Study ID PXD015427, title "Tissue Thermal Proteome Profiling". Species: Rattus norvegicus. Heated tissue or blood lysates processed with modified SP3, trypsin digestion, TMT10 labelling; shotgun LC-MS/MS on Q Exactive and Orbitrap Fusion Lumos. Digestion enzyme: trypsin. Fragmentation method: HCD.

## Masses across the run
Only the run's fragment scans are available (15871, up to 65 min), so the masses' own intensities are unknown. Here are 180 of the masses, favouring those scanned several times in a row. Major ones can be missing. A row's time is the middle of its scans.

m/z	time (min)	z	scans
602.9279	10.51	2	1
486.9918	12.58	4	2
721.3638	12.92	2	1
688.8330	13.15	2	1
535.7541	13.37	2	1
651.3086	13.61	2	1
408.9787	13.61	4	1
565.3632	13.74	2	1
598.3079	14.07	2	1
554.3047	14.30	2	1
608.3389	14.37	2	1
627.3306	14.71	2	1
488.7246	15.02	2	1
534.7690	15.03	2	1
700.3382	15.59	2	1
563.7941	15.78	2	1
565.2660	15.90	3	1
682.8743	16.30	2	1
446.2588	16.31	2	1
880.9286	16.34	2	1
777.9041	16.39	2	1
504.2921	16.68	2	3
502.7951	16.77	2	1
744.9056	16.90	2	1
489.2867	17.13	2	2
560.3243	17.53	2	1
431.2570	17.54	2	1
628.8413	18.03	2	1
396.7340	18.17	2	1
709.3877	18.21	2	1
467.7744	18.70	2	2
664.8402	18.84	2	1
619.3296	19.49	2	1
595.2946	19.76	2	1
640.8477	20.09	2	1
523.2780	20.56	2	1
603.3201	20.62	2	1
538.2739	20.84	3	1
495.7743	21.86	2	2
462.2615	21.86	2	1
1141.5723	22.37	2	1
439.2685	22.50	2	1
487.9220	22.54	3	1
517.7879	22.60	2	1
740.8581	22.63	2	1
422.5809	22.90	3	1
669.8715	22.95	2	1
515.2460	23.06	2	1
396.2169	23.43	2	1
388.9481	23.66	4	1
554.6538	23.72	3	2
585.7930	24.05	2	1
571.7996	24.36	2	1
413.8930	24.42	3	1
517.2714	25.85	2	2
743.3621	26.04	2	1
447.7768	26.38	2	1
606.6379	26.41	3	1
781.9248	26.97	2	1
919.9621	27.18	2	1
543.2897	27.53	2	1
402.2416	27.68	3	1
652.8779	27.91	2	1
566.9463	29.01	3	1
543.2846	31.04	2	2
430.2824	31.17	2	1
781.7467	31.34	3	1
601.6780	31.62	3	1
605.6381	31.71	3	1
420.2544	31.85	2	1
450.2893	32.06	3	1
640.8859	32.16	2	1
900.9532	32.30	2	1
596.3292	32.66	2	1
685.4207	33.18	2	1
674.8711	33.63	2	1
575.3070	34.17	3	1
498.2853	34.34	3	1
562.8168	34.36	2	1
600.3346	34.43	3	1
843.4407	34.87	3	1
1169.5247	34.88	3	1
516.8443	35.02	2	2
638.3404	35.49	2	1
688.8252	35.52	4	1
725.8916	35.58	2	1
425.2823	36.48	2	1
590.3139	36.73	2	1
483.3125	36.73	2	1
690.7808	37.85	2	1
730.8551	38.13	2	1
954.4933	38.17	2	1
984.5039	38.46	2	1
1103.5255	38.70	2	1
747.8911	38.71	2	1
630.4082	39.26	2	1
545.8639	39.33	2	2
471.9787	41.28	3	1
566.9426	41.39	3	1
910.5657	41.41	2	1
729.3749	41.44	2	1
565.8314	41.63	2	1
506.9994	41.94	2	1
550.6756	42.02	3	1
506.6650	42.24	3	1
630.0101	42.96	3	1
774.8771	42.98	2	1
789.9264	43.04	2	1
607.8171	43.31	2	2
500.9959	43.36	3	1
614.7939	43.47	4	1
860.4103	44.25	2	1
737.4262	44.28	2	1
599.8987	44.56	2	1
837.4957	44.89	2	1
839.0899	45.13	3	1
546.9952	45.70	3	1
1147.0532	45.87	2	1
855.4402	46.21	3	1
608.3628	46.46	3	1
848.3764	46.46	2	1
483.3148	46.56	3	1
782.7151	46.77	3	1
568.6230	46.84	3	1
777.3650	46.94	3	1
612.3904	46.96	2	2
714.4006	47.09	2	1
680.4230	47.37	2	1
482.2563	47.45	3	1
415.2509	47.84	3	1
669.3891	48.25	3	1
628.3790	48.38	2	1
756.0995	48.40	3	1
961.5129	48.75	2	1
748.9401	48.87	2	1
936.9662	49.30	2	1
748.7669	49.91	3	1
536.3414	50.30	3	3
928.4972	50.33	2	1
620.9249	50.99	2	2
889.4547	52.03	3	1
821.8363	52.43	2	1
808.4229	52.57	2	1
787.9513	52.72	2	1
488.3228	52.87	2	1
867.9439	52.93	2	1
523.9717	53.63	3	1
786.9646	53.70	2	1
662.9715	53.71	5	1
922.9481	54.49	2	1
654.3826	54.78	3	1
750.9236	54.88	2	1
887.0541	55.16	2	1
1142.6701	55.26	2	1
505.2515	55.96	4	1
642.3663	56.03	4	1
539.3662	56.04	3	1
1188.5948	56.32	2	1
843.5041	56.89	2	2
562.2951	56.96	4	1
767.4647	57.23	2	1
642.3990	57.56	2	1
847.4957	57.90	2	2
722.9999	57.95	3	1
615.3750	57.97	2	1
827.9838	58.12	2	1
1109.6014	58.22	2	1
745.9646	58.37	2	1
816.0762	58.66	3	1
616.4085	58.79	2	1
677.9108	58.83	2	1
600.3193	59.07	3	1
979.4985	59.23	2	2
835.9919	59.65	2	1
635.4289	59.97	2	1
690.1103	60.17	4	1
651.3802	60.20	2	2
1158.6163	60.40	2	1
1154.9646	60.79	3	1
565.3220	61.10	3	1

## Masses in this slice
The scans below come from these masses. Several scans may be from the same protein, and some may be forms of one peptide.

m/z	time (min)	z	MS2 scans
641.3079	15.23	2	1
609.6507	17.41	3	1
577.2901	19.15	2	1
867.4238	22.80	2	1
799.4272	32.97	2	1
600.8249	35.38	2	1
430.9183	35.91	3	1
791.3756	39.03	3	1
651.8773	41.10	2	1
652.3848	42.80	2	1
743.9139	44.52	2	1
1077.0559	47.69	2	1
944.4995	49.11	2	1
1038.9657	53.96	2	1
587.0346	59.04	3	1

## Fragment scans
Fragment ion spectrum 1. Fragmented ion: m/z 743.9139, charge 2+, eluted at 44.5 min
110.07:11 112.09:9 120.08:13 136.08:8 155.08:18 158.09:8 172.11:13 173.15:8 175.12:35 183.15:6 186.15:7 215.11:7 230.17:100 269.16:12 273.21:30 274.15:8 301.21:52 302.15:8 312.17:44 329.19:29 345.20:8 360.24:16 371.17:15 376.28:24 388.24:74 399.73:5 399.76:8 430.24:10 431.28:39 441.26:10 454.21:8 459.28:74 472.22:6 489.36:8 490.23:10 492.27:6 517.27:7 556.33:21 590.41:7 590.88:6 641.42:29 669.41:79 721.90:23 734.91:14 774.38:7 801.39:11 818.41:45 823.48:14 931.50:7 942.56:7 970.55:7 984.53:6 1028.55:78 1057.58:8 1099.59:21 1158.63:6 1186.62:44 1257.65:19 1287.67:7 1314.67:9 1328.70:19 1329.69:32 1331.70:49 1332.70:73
Peaks accounted for: 175.12: y1 +R, 329.19: y3 +PG, 430.24: y4 +T, 517.27: y5 +S, 818.41: y8 +PGF, 931.50: y9 +L, 1028.55: y10 +P, 1099.59: y11 +A, 1186.62: y12 +S, 301.21: b1 +[TMT6plex]-A, 388.24: b2 +S, 459.28: b3 +A, 556.33: b4 +P, 669.41: b5 +L, 823.48: b7 +PG, 970.55: b8 +F, 1057.58: b9 +S, 1158.63: b10 +T, 158.09: y1-NH3, 215.11: y2-NH3, 312.17: y3-NH3, 801.39: y8-NH3, 441.26: b3-H2O, 273.21: a1, 360.24: a2, 431.28: a3, 641.42: a5, 942.56: a8, 734.91: prec-H2O^2+, 155.08: int. PG, 302.15: int. PGF, 490.23: int. PGFST, 112.09: Imm-R-NH3, 120.08: Imm-F, 230.17: cleaved tag
Top hit: [TMT6plex]-ASAPLPGFSTPGR
Certainty: very strong
Source protein: Heat shock protein beta-6 (Hspb6, P97541)

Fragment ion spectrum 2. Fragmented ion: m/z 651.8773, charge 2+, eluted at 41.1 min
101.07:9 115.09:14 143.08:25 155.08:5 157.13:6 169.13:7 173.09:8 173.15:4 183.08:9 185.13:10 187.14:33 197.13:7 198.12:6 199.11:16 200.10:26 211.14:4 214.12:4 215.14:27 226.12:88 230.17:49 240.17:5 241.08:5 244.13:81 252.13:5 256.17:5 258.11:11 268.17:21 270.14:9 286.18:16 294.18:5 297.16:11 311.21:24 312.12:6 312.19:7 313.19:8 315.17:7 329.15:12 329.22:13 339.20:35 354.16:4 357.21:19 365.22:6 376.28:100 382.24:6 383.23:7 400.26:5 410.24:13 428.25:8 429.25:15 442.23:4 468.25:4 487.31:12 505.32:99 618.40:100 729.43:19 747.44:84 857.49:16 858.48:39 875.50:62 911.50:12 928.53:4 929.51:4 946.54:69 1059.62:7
Peaks accounted for: 376.28: y1 +K[TMT6plex], 505.32: y2 +E, 618.40: y3 +L, 747.44: y4 +E, 875.50: y5 +Q, 946.54: y6 +A, 1059.62: y7 +L, 143.08: b2 +AA, 244.13: b3 +T, 357.21: b4 +L, 428.25: b5 +A, 487.31: y2-H2O, 729.43: y4-H2O, 857.49: y5-H2O, 858.48: y5-NH3, 429.25: y5-H2O^2+, 928.53: y6-H2O, 929.51: y6-NH3, 226.12: b3-H2O, 339.20: b4-H2O, 410.24: b5-H2O, 115.09: a2, 329.22: a4, 400.26: a5, 155.08: int. AT-H2O, 157.13: int. LA-CO, 173.09: int. AT, 185.13: int. LA, 187.14: int. TL-CO, 197.13: int. TL-H2O, 200.10: int. AQ, 215.14: int. TL, 258.11: int. QE, 268.17: int. ATL-H2O, 286.18: int. ATL, 313.19: int. LAQ, 329.15: int. AQE, 442.23: int. LAQE, 101.07: Imm-Q, 230.17: cleaved tag
Top hit: AATLAQELEK[TMT6plex]
Certainty: very strong
Source protein: Structural maintenance of chromosomes protein 1A (Smc1a, Q9Z1M9)

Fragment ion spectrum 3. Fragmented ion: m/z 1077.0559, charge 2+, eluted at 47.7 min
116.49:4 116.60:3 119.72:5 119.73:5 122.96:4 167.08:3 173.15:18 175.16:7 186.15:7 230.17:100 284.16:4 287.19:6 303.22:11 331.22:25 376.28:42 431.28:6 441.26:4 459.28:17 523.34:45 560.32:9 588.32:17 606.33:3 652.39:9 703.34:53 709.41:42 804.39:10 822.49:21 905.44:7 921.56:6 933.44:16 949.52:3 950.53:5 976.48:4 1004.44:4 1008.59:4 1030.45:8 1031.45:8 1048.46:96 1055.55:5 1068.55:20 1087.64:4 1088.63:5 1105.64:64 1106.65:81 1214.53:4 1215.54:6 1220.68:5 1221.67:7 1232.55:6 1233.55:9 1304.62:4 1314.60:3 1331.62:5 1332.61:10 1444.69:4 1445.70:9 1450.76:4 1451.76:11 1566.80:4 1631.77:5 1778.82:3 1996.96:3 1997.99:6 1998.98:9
Peaks accounted for: 376.28: y1 +K[TMT6plex], 523.34: y2 +F, 652.39: y3 +E, 709.41: y4 +G, 822.49: y5 +I, 921.56: y6 +V, 1008.59: y7 +S, 1105.64: y8 +P, 1220.68: y9 +D, 1450.76: y11 +TE, 331.22: b1 +[TMT6plex]-T, 459.28: b2 +Q, 588.32: b3 +E, 703.34: b4 +D, 804.39: b5 +T, 933.44: b6 +E, 1048.46: b7 +D, 1232.55: b9 +PS, 1331.62: b10 +V, 1444.69: b11 +I, 1087.64: y8-H2O, 441.26: b2-H2O, 1030.45: b7-H2O, 1214.53: b9-H2O, 303.22: a1, 431.28: a2, 560.32: a3, 905.44: a6, 1068.55: prec-NH3^2+, 284.16: int. PSV, 230.17: cleaved tag, 1031.45: b7-H2O isotope, 1088.63: y8-H2O isotope, 1106.65: y8 isotope, 1221.67: y9 isotope, 1233.55: b9 isotope
Top hit: [TMT6plex]-TQEDTEDPSVIGEFK[TMT6plex]
Certainty: very strong
Source protein: Dysferlin (Dysf, A0A0G2K7B6)

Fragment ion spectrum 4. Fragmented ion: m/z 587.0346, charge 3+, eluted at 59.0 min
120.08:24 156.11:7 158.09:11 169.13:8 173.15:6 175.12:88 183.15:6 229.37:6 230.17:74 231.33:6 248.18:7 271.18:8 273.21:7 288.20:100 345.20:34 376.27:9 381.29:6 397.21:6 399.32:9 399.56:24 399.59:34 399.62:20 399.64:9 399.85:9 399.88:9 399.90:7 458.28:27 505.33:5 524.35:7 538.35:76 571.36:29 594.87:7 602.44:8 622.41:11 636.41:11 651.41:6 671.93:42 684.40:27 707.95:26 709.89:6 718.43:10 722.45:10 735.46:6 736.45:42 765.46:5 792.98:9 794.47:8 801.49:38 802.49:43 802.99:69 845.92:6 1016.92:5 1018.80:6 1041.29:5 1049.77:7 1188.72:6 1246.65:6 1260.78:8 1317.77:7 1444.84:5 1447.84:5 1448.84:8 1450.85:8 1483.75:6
Peaks accounted for: 175.12: y1 +R, 288.20: y2 +L, 684.40: y6, 1188.72: y8 +FK[TMT6plex], 594.87: y8^2+, 651.41: y9^2+ +L, 707.95: y10^2+ +L, 345.20: b1 +[TMT6plex]-D, 458.28: b2 +L, 571.36: b3 +L, 718.43: b4 +F, 538.35: b5^2+ +K[TMT6plex], 636.41: b7^2+ +PV, 671.93: b8^2+ +A, 736.45: b9^2+ +E, 792.98: b10^2+ +L, 158.09: y1-NH3, 271.18: y2-NH3, 397.21: int. PVAE, 505.33: int. FK[TMT6plex], 120.08: Imm-F, 230.17: cleaved tag
Top hit: [TMT6plex]-DLLFK[TMT6plex]PVAELR
Certainty: very strong
Source protein: ATP-dependent 6-phosphofructokinase, platelet type (Pfkp, P47860)

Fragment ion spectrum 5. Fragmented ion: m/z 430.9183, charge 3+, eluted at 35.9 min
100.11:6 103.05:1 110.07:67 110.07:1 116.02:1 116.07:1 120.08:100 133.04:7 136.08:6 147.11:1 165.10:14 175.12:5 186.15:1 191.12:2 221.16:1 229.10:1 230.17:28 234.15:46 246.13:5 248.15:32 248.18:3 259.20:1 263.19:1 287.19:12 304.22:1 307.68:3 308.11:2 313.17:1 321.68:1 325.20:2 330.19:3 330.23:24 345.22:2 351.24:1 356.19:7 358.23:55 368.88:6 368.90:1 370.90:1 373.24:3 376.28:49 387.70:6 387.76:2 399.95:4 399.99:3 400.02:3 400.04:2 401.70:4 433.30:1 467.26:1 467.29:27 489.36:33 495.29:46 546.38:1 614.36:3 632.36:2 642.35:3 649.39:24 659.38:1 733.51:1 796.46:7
Peaks accounted for: 376.28: y1 +K[TMT6plex], 489.36: y2 +L, 649.39: y3 +C[Carbamidomethyl], 325.20: y3^2+, 796.46: y4 +F, 467.26: y5^2+ +H, 287.19: b1 +[TMT6plex]-G, 358.23: b2 +A, 495.29: b3 +H, 248.15: b3^2+, 642.35: b4 +F, 321.68: b4^2+, 401.70: b5^2+ +C[Carbamidomethyl], 632.36: y3-NH3, 259.20: a1, 330.23: a2, 467.29: a3, 614.36: a4, 308.11: int. FC[Carbamidomethyl], 110.07: Imm-H, 120.08: Imm-F, 133.04: Imm-C(cam), 230.17: cleaved tag
Top hit: [TMT6plex]-GAHFC[Carbamidomethyl]LK[TMT6plex]
Certainty: very strong
Source protein: Dysferlin (Dysf, A0A0G2K7B6)

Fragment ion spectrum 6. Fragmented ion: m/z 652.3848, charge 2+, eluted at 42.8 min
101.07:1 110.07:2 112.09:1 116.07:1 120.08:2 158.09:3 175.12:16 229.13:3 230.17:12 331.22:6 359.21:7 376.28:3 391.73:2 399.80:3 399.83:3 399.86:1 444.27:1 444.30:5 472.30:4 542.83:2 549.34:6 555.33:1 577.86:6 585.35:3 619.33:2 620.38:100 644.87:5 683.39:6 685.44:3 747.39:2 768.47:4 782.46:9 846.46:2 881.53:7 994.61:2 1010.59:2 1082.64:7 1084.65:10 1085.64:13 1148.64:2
Peaks accounted for: 175.12: y1 +R, 685.44: y6, 359.21: b1 +[TMT6plex]-E, 472.30: b2 +L, 619.33: b3 +M[Oxidation], 747.39: b4 +Q, 846.46: b5 +V, 158.09: y1-NH3, 229.13: y2-NH3, 768.47: y7-CH4SO, 555.33: b3-CH4SO, 683.39: b4-CH4SO, 782.46: b5-CH4SO, 881.53: b6-CH4SO, 994.61: b7-CH4SO, 331.22: a1, 444.30: a2, 620.38: prec-CH4SO^2+, 101.07: Imm-Q, 112.09: Imm-R-NH3, 230.17: cleaved tag
Top hit: [TMT6plex]-ELM[Oxidation]QVVLAR
Certainty: very strong
Source protein: Adaptor related protein complex 1 subunit sigma 1 (Ap1s1, A0ABK0LEE5)

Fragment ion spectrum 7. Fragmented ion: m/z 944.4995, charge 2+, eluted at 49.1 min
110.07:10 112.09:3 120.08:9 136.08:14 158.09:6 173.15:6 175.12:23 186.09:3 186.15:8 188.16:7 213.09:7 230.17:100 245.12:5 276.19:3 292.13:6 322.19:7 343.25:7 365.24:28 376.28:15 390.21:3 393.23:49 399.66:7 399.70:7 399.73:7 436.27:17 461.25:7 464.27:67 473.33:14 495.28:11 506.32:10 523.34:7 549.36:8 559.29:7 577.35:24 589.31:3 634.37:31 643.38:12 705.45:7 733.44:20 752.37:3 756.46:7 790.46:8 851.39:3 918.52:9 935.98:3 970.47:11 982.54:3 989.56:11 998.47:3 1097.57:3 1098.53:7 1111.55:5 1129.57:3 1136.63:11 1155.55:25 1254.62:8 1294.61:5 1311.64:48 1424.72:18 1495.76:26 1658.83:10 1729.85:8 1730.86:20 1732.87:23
Peaks accounted for: 175.12: y1 +R, 390.21: y3 +QS, 461.25: y4 +A, 589.31: y5 +Q, 752.37: y6 +Y, 970.47: y8 +AF, 1098.53: y9 +Q, 1155.55: y10 +G, 1254.62: y11 +V, 1311.64: y12 +G, 1424.72: y13 +I, 1495.76: y14 +A, 393.23: b1 +[TMT6plex]-Y, 464.27: b2 +A, 577.35: b3 +I, 634.37: b4 +G, 733.44: b5 +V, 790.46: b6 +G, 918.52: b7 +Q, 989.56: b8 +A, 1136.63: b9 +F, 158.09: y1-NH3, 245.12: y2-NH3, 1294.61: y12-NH3, 365.24: a1, 436.27: a2, 549.36: a3, 705.45: a5, 935.98: prec-NH3^2+, 186.09: int. GQ, 292.13: int. YQ, 112.09: Imm-R-NH3, 120.08: Imm-F, 136.08: Imm-Y, 230.17: cleaved tag
Top hit: [TMT6plex]-YAIGVGQAFYQAQSR
Certainty: very strong
Source protein: Integrin subunit alpha X (Itgax, A0A8I5ZWP3)

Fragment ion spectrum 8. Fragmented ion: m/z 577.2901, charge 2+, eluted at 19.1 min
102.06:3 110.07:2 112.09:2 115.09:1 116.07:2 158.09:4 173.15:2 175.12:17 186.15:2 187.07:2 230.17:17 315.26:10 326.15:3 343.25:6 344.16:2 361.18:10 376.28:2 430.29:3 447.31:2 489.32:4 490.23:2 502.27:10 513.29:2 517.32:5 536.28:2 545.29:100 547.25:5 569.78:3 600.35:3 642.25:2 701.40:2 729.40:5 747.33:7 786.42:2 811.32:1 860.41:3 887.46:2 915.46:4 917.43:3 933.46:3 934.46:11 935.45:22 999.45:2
Peaks accounted for: 175.12: y1 +R, 361.18: y3 +GE, 490.23: y4 +E, 811.32: y7 +SSM[Oxidation], 343.25: b1 +[TMT6plex]-I, 430.29: b2 +S, 517.32: b3 +S, 158.09: y1-NH3, 344.16: y3-NH3, 747.33: y7-CH4SO, 600.35: b4-CH4SO, 729.40: b5-CH4SO, 786.42: b6-CH4SO, 915.46: b7-CH4SO, 315.26: a1, 489.32: a3, 545.29: prec-CH4SO^2+, 102.06: Imm-E, 112.09: Imm-R-NH3, 230.17: cleaved tag
Top hit: [TMT6plex]-ISSM[Oxidation]EGER
Certainty: very strong
Source protein: Serine/threonine-protein kinase mTOR (Mtor, P42346)

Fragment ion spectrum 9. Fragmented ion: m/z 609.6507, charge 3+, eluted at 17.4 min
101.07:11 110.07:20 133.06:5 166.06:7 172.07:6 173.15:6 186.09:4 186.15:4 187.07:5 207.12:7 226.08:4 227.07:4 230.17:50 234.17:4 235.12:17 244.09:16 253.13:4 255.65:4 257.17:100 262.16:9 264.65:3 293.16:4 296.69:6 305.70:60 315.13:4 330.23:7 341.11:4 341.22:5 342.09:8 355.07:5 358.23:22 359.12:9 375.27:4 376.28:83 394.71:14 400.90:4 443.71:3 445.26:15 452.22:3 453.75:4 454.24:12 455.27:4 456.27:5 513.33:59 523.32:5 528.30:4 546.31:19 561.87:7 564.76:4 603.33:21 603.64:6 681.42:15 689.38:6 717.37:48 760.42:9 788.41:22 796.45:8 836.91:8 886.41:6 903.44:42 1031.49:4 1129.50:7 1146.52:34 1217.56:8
Peaks accounted for: 376.28: y1 +K[TMT6plex], 513.33: y2 +H, 257.17: y2^2+, 305.70: y3^2+ +P, 681.42: y4 +A, 341.22: y4^2+, 796.45: y5 +D, 358.23: b1 +[TMT6plex]-Q, 445.26: b2 +S, 546.31: b3 +T, 603.33: b4 +G, 717.37: b5 +N, 788.41: b6 +A, 903.44: b7 +D, 1031.49: b8 +Q, 1146.52: b9 +D, 1217.56: b10 +A, 453.75: y6-H2O^2+, 454.24: y6-NH3^2+, 528.30: b3-H2O, 886.41: b7-NH3, 1129.50: b9-NH3, 330.23: a1, 689.38: a5, 760.42: a6, 603.64: prec-H2O^3+, 172.07: int. GN, 186.09: int. NA, 187.07: int. AD, 207.12: int. PH-CO, 235.12: int. PH, 244.09: int. DQ, 315.13: int. ADQ, 359.12: int. DQD, 101.07: Imm-Q, 110.07: Imm-H, 230.17: cleaved tag
Top hit: [TMT6plex]-QSTGNADQDAPHK[TMT6plex]
Certainty: very strong
Source protein: Protein O-mannosyl-transferase TMTC3 (Tmtc3, A6IG92)

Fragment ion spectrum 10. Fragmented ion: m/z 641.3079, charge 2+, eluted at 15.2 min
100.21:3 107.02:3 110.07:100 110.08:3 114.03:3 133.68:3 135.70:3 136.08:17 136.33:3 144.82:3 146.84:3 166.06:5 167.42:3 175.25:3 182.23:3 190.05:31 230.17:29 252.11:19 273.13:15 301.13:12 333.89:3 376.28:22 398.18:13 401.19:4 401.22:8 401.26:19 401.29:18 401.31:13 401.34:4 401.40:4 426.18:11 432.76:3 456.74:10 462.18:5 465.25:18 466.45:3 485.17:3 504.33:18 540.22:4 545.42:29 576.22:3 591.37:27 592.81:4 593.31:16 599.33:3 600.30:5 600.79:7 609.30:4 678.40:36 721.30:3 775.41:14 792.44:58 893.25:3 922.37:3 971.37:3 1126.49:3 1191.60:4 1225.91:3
Peaks accounted for: 376.28: y1 +K[TMT6plex], 504.33: y2 +Q, 591.37: y3 +S, 678.40: y4 +S, 792.44: y5 +N, 465.25: y6^2+ +H, 190.05: b1 +[Acetyl]-M[Oxidation], 775.41: y5-NH3, 456.74: y6-NH3^2+, 426.18: b3-CH4SO, 540.22: b4-CH4SO, 462.18: a3, 609.30: prec-CH4SO^2+, 252.11: int. HN, 273.13: int. YH-CO, 301.13: int. YH, 110.07: Imm-H, 136.08: Imm-Y, 230.17: cleaved tag
Top hit: [Acetyl]-M[Oxidation]YHNSSQK[TMT6plex]
Certainty: very strong
Source protein: Cyclin-H (Ccnh, Q9R1A0)

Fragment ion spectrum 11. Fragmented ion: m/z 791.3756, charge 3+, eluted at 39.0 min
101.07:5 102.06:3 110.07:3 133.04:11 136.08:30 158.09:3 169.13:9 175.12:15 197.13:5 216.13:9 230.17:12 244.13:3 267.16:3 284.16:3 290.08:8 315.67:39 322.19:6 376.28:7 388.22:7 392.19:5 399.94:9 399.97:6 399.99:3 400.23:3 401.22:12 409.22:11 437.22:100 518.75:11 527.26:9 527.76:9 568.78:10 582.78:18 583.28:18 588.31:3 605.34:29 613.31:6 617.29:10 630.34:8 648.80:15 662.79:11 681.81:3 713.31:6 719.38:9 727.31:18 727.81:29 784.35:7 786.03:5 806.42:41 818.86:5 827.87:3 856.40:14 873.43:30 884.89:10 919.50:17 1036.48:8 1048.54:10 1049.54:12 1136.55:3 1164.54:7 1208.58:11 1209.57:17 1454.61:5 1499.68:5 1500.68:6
Peaks accounted for: 175.12: y1 +R, 322.19: y2 +F, 409.22: y3 +S, 605.34: y5 +PV, 719.38: y6 +N, 806.42: y7 +S, 919.50: y8 +I, 1048.54: y9 +E, 1208.58: y10 +C[Carbamidomethyl], 1499.68: y12 +YQ, 630.34: b3 +[TMT6plex]-RED, 315.67: b3^2+, 873.43: b6 +AGD, 437.22: b6^2+, 1036.48: b7 +Y, 518.75: b7^2+, 1164.54: b8 +Q, 582.78: b8^2+, 662.79: b9^2+ +C[Carbamidomethyl], 727.31: b10^2+ +E, 158.09: y1-NH3, 392.19: y3-NH3, 588.31: y5-NH3, 613.31: b3-NH3, 856.40: b6-NH3, 818.86: b12-NH3^2+, 1136.55: a8, 169.13: int. PV-CO, 197.13: int. PV, 284.16: int. PVS, 290.08: int. C[Carbamidomethyl]E, 101.07: Imm-Q, 102.06: Imm-E, 133.04: Imm-C(cam), 136.08: Imm-Y, 230.17: cleaved tag, 583.28: b8^2+ isotope, 727.81: b10^2+ isotope, 1049.54: y9 isotope, 1500.68: y12 isotope
Top hit: [TMT6plex]-REDAGDYQC[Carbamidomethyl]EISNPVSFR
Certainty: very strong
Source protein: Cell adhesion molecule CEACAM1 (Ceacam1, P16573)

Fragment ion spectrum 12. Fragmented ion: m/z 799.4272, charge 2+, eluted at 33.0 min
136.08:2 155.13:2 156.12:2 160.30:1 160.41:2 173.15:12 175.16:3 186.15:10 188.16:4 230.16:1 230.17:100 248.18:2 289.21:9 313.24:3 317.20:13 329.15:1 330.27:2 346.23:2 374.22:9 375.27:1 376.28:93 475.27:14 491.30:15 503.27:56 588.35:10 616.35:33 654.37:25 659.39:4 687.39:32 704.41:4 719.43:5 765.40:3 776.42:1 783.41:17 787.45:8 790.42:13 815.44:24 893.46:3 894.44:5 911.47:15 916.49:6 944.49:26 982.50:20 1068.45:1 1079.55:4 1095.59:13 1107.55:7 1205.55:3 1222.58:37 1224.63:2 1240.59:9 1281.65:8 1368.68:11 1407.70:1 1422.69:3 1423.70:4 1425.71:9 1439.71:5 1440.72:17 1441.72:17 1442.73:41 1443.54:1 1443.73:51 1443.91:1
Peaks accounted for: 376.28: y1 +K[TMT6plex], 491.30: y2 +D, 654.37: y3 +Y, 783.41: y4 +E, 911.47: y5 +Q, 982.50: y6 +A, 1095.59: y7 +L, 1224.63: y8 +E, 1281.65: y9 +G, 317.20: b1 +[TMT6plex]-S, 374.22: b2 +G, 503.27: b3 +E, 616.35: b4 +L, 687.39: b5 +A, 815.44: b6 +Q, 944.49: b7 +E, 1107.55: b8 +Y, 1222.58: b9 +D, 765.40: y4-H2O, 893.46: y5-H2O, 894.44: y5-NH3, 1205.55: b9-NH3, 289.21: a1, 346.23: a2, 475.27: a3, 588.35: a4, 787.45: a6, 916.49: a7, 1079.55: a8, 790.42: prec-H2O^2+, 329.15: int. AQE, 136.08: Imm-Y, 230.17: cleaved tag
Top hit: [TMT6plex]-SGELAQEYDK[TMT6plex]
Certainty: very strong
Source protein: Structural maintenance of chromosomes protein 1A (Smc1a, Q9Z1M9)

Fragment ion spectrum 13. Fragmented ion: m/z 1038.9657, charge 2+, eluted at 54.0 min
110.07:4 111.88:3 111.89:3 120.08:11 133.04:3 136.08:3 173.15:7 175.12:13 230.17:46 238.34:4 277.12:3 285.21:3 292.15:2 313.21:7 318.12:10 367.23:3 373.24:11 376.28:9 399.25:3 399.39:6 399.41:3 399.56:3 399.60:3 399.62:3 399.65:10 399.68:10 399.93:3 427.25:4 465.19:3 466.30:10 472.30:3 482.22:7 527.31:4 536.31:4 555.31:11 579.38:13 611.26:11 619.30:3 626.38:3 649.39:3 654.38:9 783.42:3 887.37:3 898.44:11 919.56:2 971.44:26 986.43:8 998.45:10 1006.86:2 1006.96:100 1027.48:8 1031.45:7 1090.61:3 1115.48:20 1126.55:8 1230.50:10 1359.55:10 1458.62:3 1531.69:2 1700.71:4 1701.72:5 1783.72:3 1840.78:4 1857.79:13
Peaks accounted for: 175.12: y1 +R, 482.22: y3 +FC[Carbamidomethyl], 611.26: y4 +E, 887.37: y6 +FE, 986.43: y7 +V, 1115.48: y8 +E, 1230.50: y9 +D, 1359.55: y10 +E, 1458.62: y11 +V, 1700.71: y13 +NQ, 619.30: b3 +[TMT6plex]-M[Oxidation]NQ, 318.12: y2-NH3, 465.19: y3-NH3, 427.25: b2-CH4SO, 555.31: b3-CH4SO, 654.38: b4-CH4SO, 783.42: b5-CH4SO, 898.44: b6-CH4SO, 1027.48: b7-CH4SO, 1126.55: b8-CH4SO, 1006.96: prec-CH4SO^2+, 120.08: Imm-F, 133.04: Imm-C(cam), 230.17: cleaved tag, 1701.72: y13 isotope
Top hit: [TMT6plex]-M[Oxidation]NQVEDEVFEEFC[Carbamidomethyl]R
Certainty: very strong
Source protein: Structural maintenance of chromosomes protein 1A (Smc1a, Q9Z1M9)

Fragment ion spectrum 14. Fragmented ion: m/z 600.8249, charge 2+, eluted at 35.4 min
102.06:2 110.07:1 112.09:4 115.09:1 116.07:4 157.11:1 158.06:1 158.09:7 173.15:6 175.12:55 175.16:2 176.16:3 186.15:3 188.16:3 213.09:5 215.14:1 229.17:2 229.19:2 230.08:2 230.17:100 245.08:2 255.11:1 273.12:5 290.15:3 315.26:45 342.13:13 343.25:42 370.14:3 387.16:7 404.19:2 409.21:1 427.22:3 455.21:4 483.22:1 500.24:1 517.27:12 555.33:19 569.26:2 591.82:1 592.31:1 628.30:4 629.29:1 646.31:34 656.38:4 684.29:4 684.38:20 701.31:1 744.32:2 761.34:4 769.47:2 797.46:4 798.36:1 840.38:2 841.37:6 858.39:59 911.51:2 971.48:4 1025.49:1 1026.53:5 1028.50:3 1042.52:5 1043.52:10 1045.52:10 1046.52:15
Peaks accounted for: 175.12: y1 +R, 290.15: y2 +D, 404.19: y3 +N, 517.27: y4 +I, 646.31: y5 +E, 761.34: y6 +D, 858.39: y7 +P, 343.25: b1 +[TMT6plex]-I, 555.33: b3 +PD, 684.38: b4 +E, 797.46: b5 +I, 911.51: b6 +N, 1026.53: b7 +D, 157.11: y1-H2O, 158.09: y1-NH3, 273.12: y2-NH3, 387.16: y3-NH3, 500.24: y4-NH3, 628.30: y5-H2O, 629.29: y5-NH3, 744.32: y6-NH3, 840.38: y7-H2O, 841.37: y7-NH3, 315.26: a1, 656.38: a4, 769.47: a5, 591.82: prec-H2O^2+, 592.31: prec-NH3^2+, 213.09: int. PD, 230.08: int. ND, 245.08: int. DE, 342.13: int. PDE, 455.21: int. PDEI, 569.26: int. PDEIN, 684.29: int. PDEIND, 102.06: Imm-E, 112.09: Imm-R-NH3, 230.17: cleaved tag
Top hit: [TMT6plex]-IPDEINDR
Certainty: very strong
Source protein: Programmed cell death protein 10 (Pdcd10, Q6NX65)

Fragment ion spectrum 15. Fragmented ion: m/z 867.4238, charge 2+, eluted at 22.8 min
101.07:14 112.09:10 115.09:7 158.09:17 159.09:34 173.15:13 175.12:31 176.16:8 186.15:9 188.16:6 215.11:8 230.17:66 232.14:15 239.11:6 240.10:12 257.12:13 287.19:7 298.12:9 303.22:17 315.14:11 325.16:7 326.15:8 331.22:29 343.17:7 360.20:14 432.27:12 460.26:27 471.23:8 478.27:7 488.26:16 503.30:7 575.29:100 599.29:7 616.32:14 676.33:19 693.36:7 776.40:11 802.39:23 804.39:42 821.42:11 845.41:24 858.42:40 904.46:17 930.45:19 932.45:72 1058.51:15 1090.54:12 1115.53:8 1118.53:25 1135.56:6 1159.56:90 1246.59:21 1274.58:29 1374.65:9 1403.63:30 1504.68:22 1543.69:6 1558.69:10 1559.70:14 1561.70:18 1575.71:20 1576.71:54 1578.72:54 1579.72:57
Peaks accounted for: 175.12: y1 +R, 232.14: y2 +G, 360.20: y3 +Q, 488.26: y4 +Q, 616.32: y5 +Q, 802.39: y6 +W, 930.45: y7 +Q, 1058.51: y8 +Q, 1159.56: y9 +T, 1274.58: y10 +D, 1403.63: y11 +E, 331.22: b1 +[TMT6plex]-T, 460.26: b2 +E, 575.29: b3 +D, 676.33: b4 +T, 804.39: b5 +Q, 932.45: b6 +Q, 1118.53: b7 +W, 1246.59: b8 +Q, 1374.65: b9 +Q, 158.09: y1-NH3, 215.11: y2-NH3, 343.17: y3-NH3, 471.23: y4-NH3, 599.29: y5-NH3, 303.22: a1, 432.27: a2, 776.40: a5, 904.46: a6, 1090.54: a7, 858.42: prec-H2O^2+, 257.12: int. QQ, 315.14: int. QW, 101.07: Imm-Q, 112.09: Imm-R-NH3, 159.09: Imm-W, 230.17: cleaved tag
Top hit: [TMT6plex]-TEDTQQWQQQGR
Certainty: very strong
Source protein: Integrin subunit alpha X (Itgax, A0A8I5ZWP3)

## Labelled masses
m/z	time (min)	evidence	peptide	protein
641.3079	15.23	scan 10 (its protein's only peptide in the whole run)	[Acetyl]-M[Oxidation]YHNSSQK[TMT6plex]	Ccnh (rests on one peptide)
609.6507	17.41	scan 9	[TMT6plex]-QSTGNADQDAPHK[TMT6plex]	Tmtc3
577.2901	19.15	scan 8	[TMT6plex]-ISSM[Oxidation]EGER	Mtor
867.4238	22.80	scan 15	[TMT6plex]-TEDTQQWQQQGR	Itgax
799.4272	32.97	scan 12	[TMT6plex]-SGELAQEYDK[TMT6plex]	Smc1a
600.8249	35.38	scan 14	[TMT6plex]-IPDEINDR	Pdcd10
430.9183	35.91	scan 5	[TMT6plex]-GAHFC[Carbamidomethyl]LK[TMT6plex]	Dysf
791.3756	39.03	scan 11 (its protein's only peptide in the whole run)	[TMT6plex]-REDAGDYQC[Carbamidomethyl]EISNPVSFR	Ceacam1 (rests on one peptide)
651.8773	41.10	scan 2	AATLAQELEK[TMT6plex]	Smc1a
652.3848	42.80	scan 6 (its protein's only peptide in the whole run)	[TMT6plex]-ELM[Oxidation]QVVLAR	Ap1s1 (rests on one peptide)
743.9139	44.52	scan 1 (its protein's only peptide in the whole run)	[TMT6plex]-ASAPLPGFSTPGR	Hspb6 (rests on one peptide)
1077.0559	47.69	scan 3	[TMT6plex]-TQEDTEDPSVIGEFK[TMT6plex]	Dysf
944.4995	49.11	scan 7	[TMT6plex]-YAIGVGQAFYQAQSR	Itgax
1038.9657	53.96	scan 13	[TMT6plex]-M[Oxidation]NQVEDEVFEEFC[Carbamidomethyl]R	Smc1a
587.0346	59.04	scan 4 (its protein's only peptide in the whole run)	[TMT6plex]-DLLFK[TMT6plex]PVAELR	Pfkp (rests on one peptide)

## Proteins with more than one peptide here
- Scans 2, 12 and 13: 3 peptides of Structural maintenance of chromosomes protein 1A (Smc1a, Q9Z1M9). These scans cover residues 161-170, 386-395 and 769-782 of its 1233 residues.
- Scans 3 and 5: 2 peptides of Dysferlin (Dysf, A0A0G2K7B6). These scans cover residues 412-418 and 1586-1600 of its 2134 residues.
- Scans 7 and 15: 2 peptides of Integrin subunit alpha X (Itgax, A0A8I5ZWP3). These scans cover residues 284-298 and 839-850 of its 1182 residues.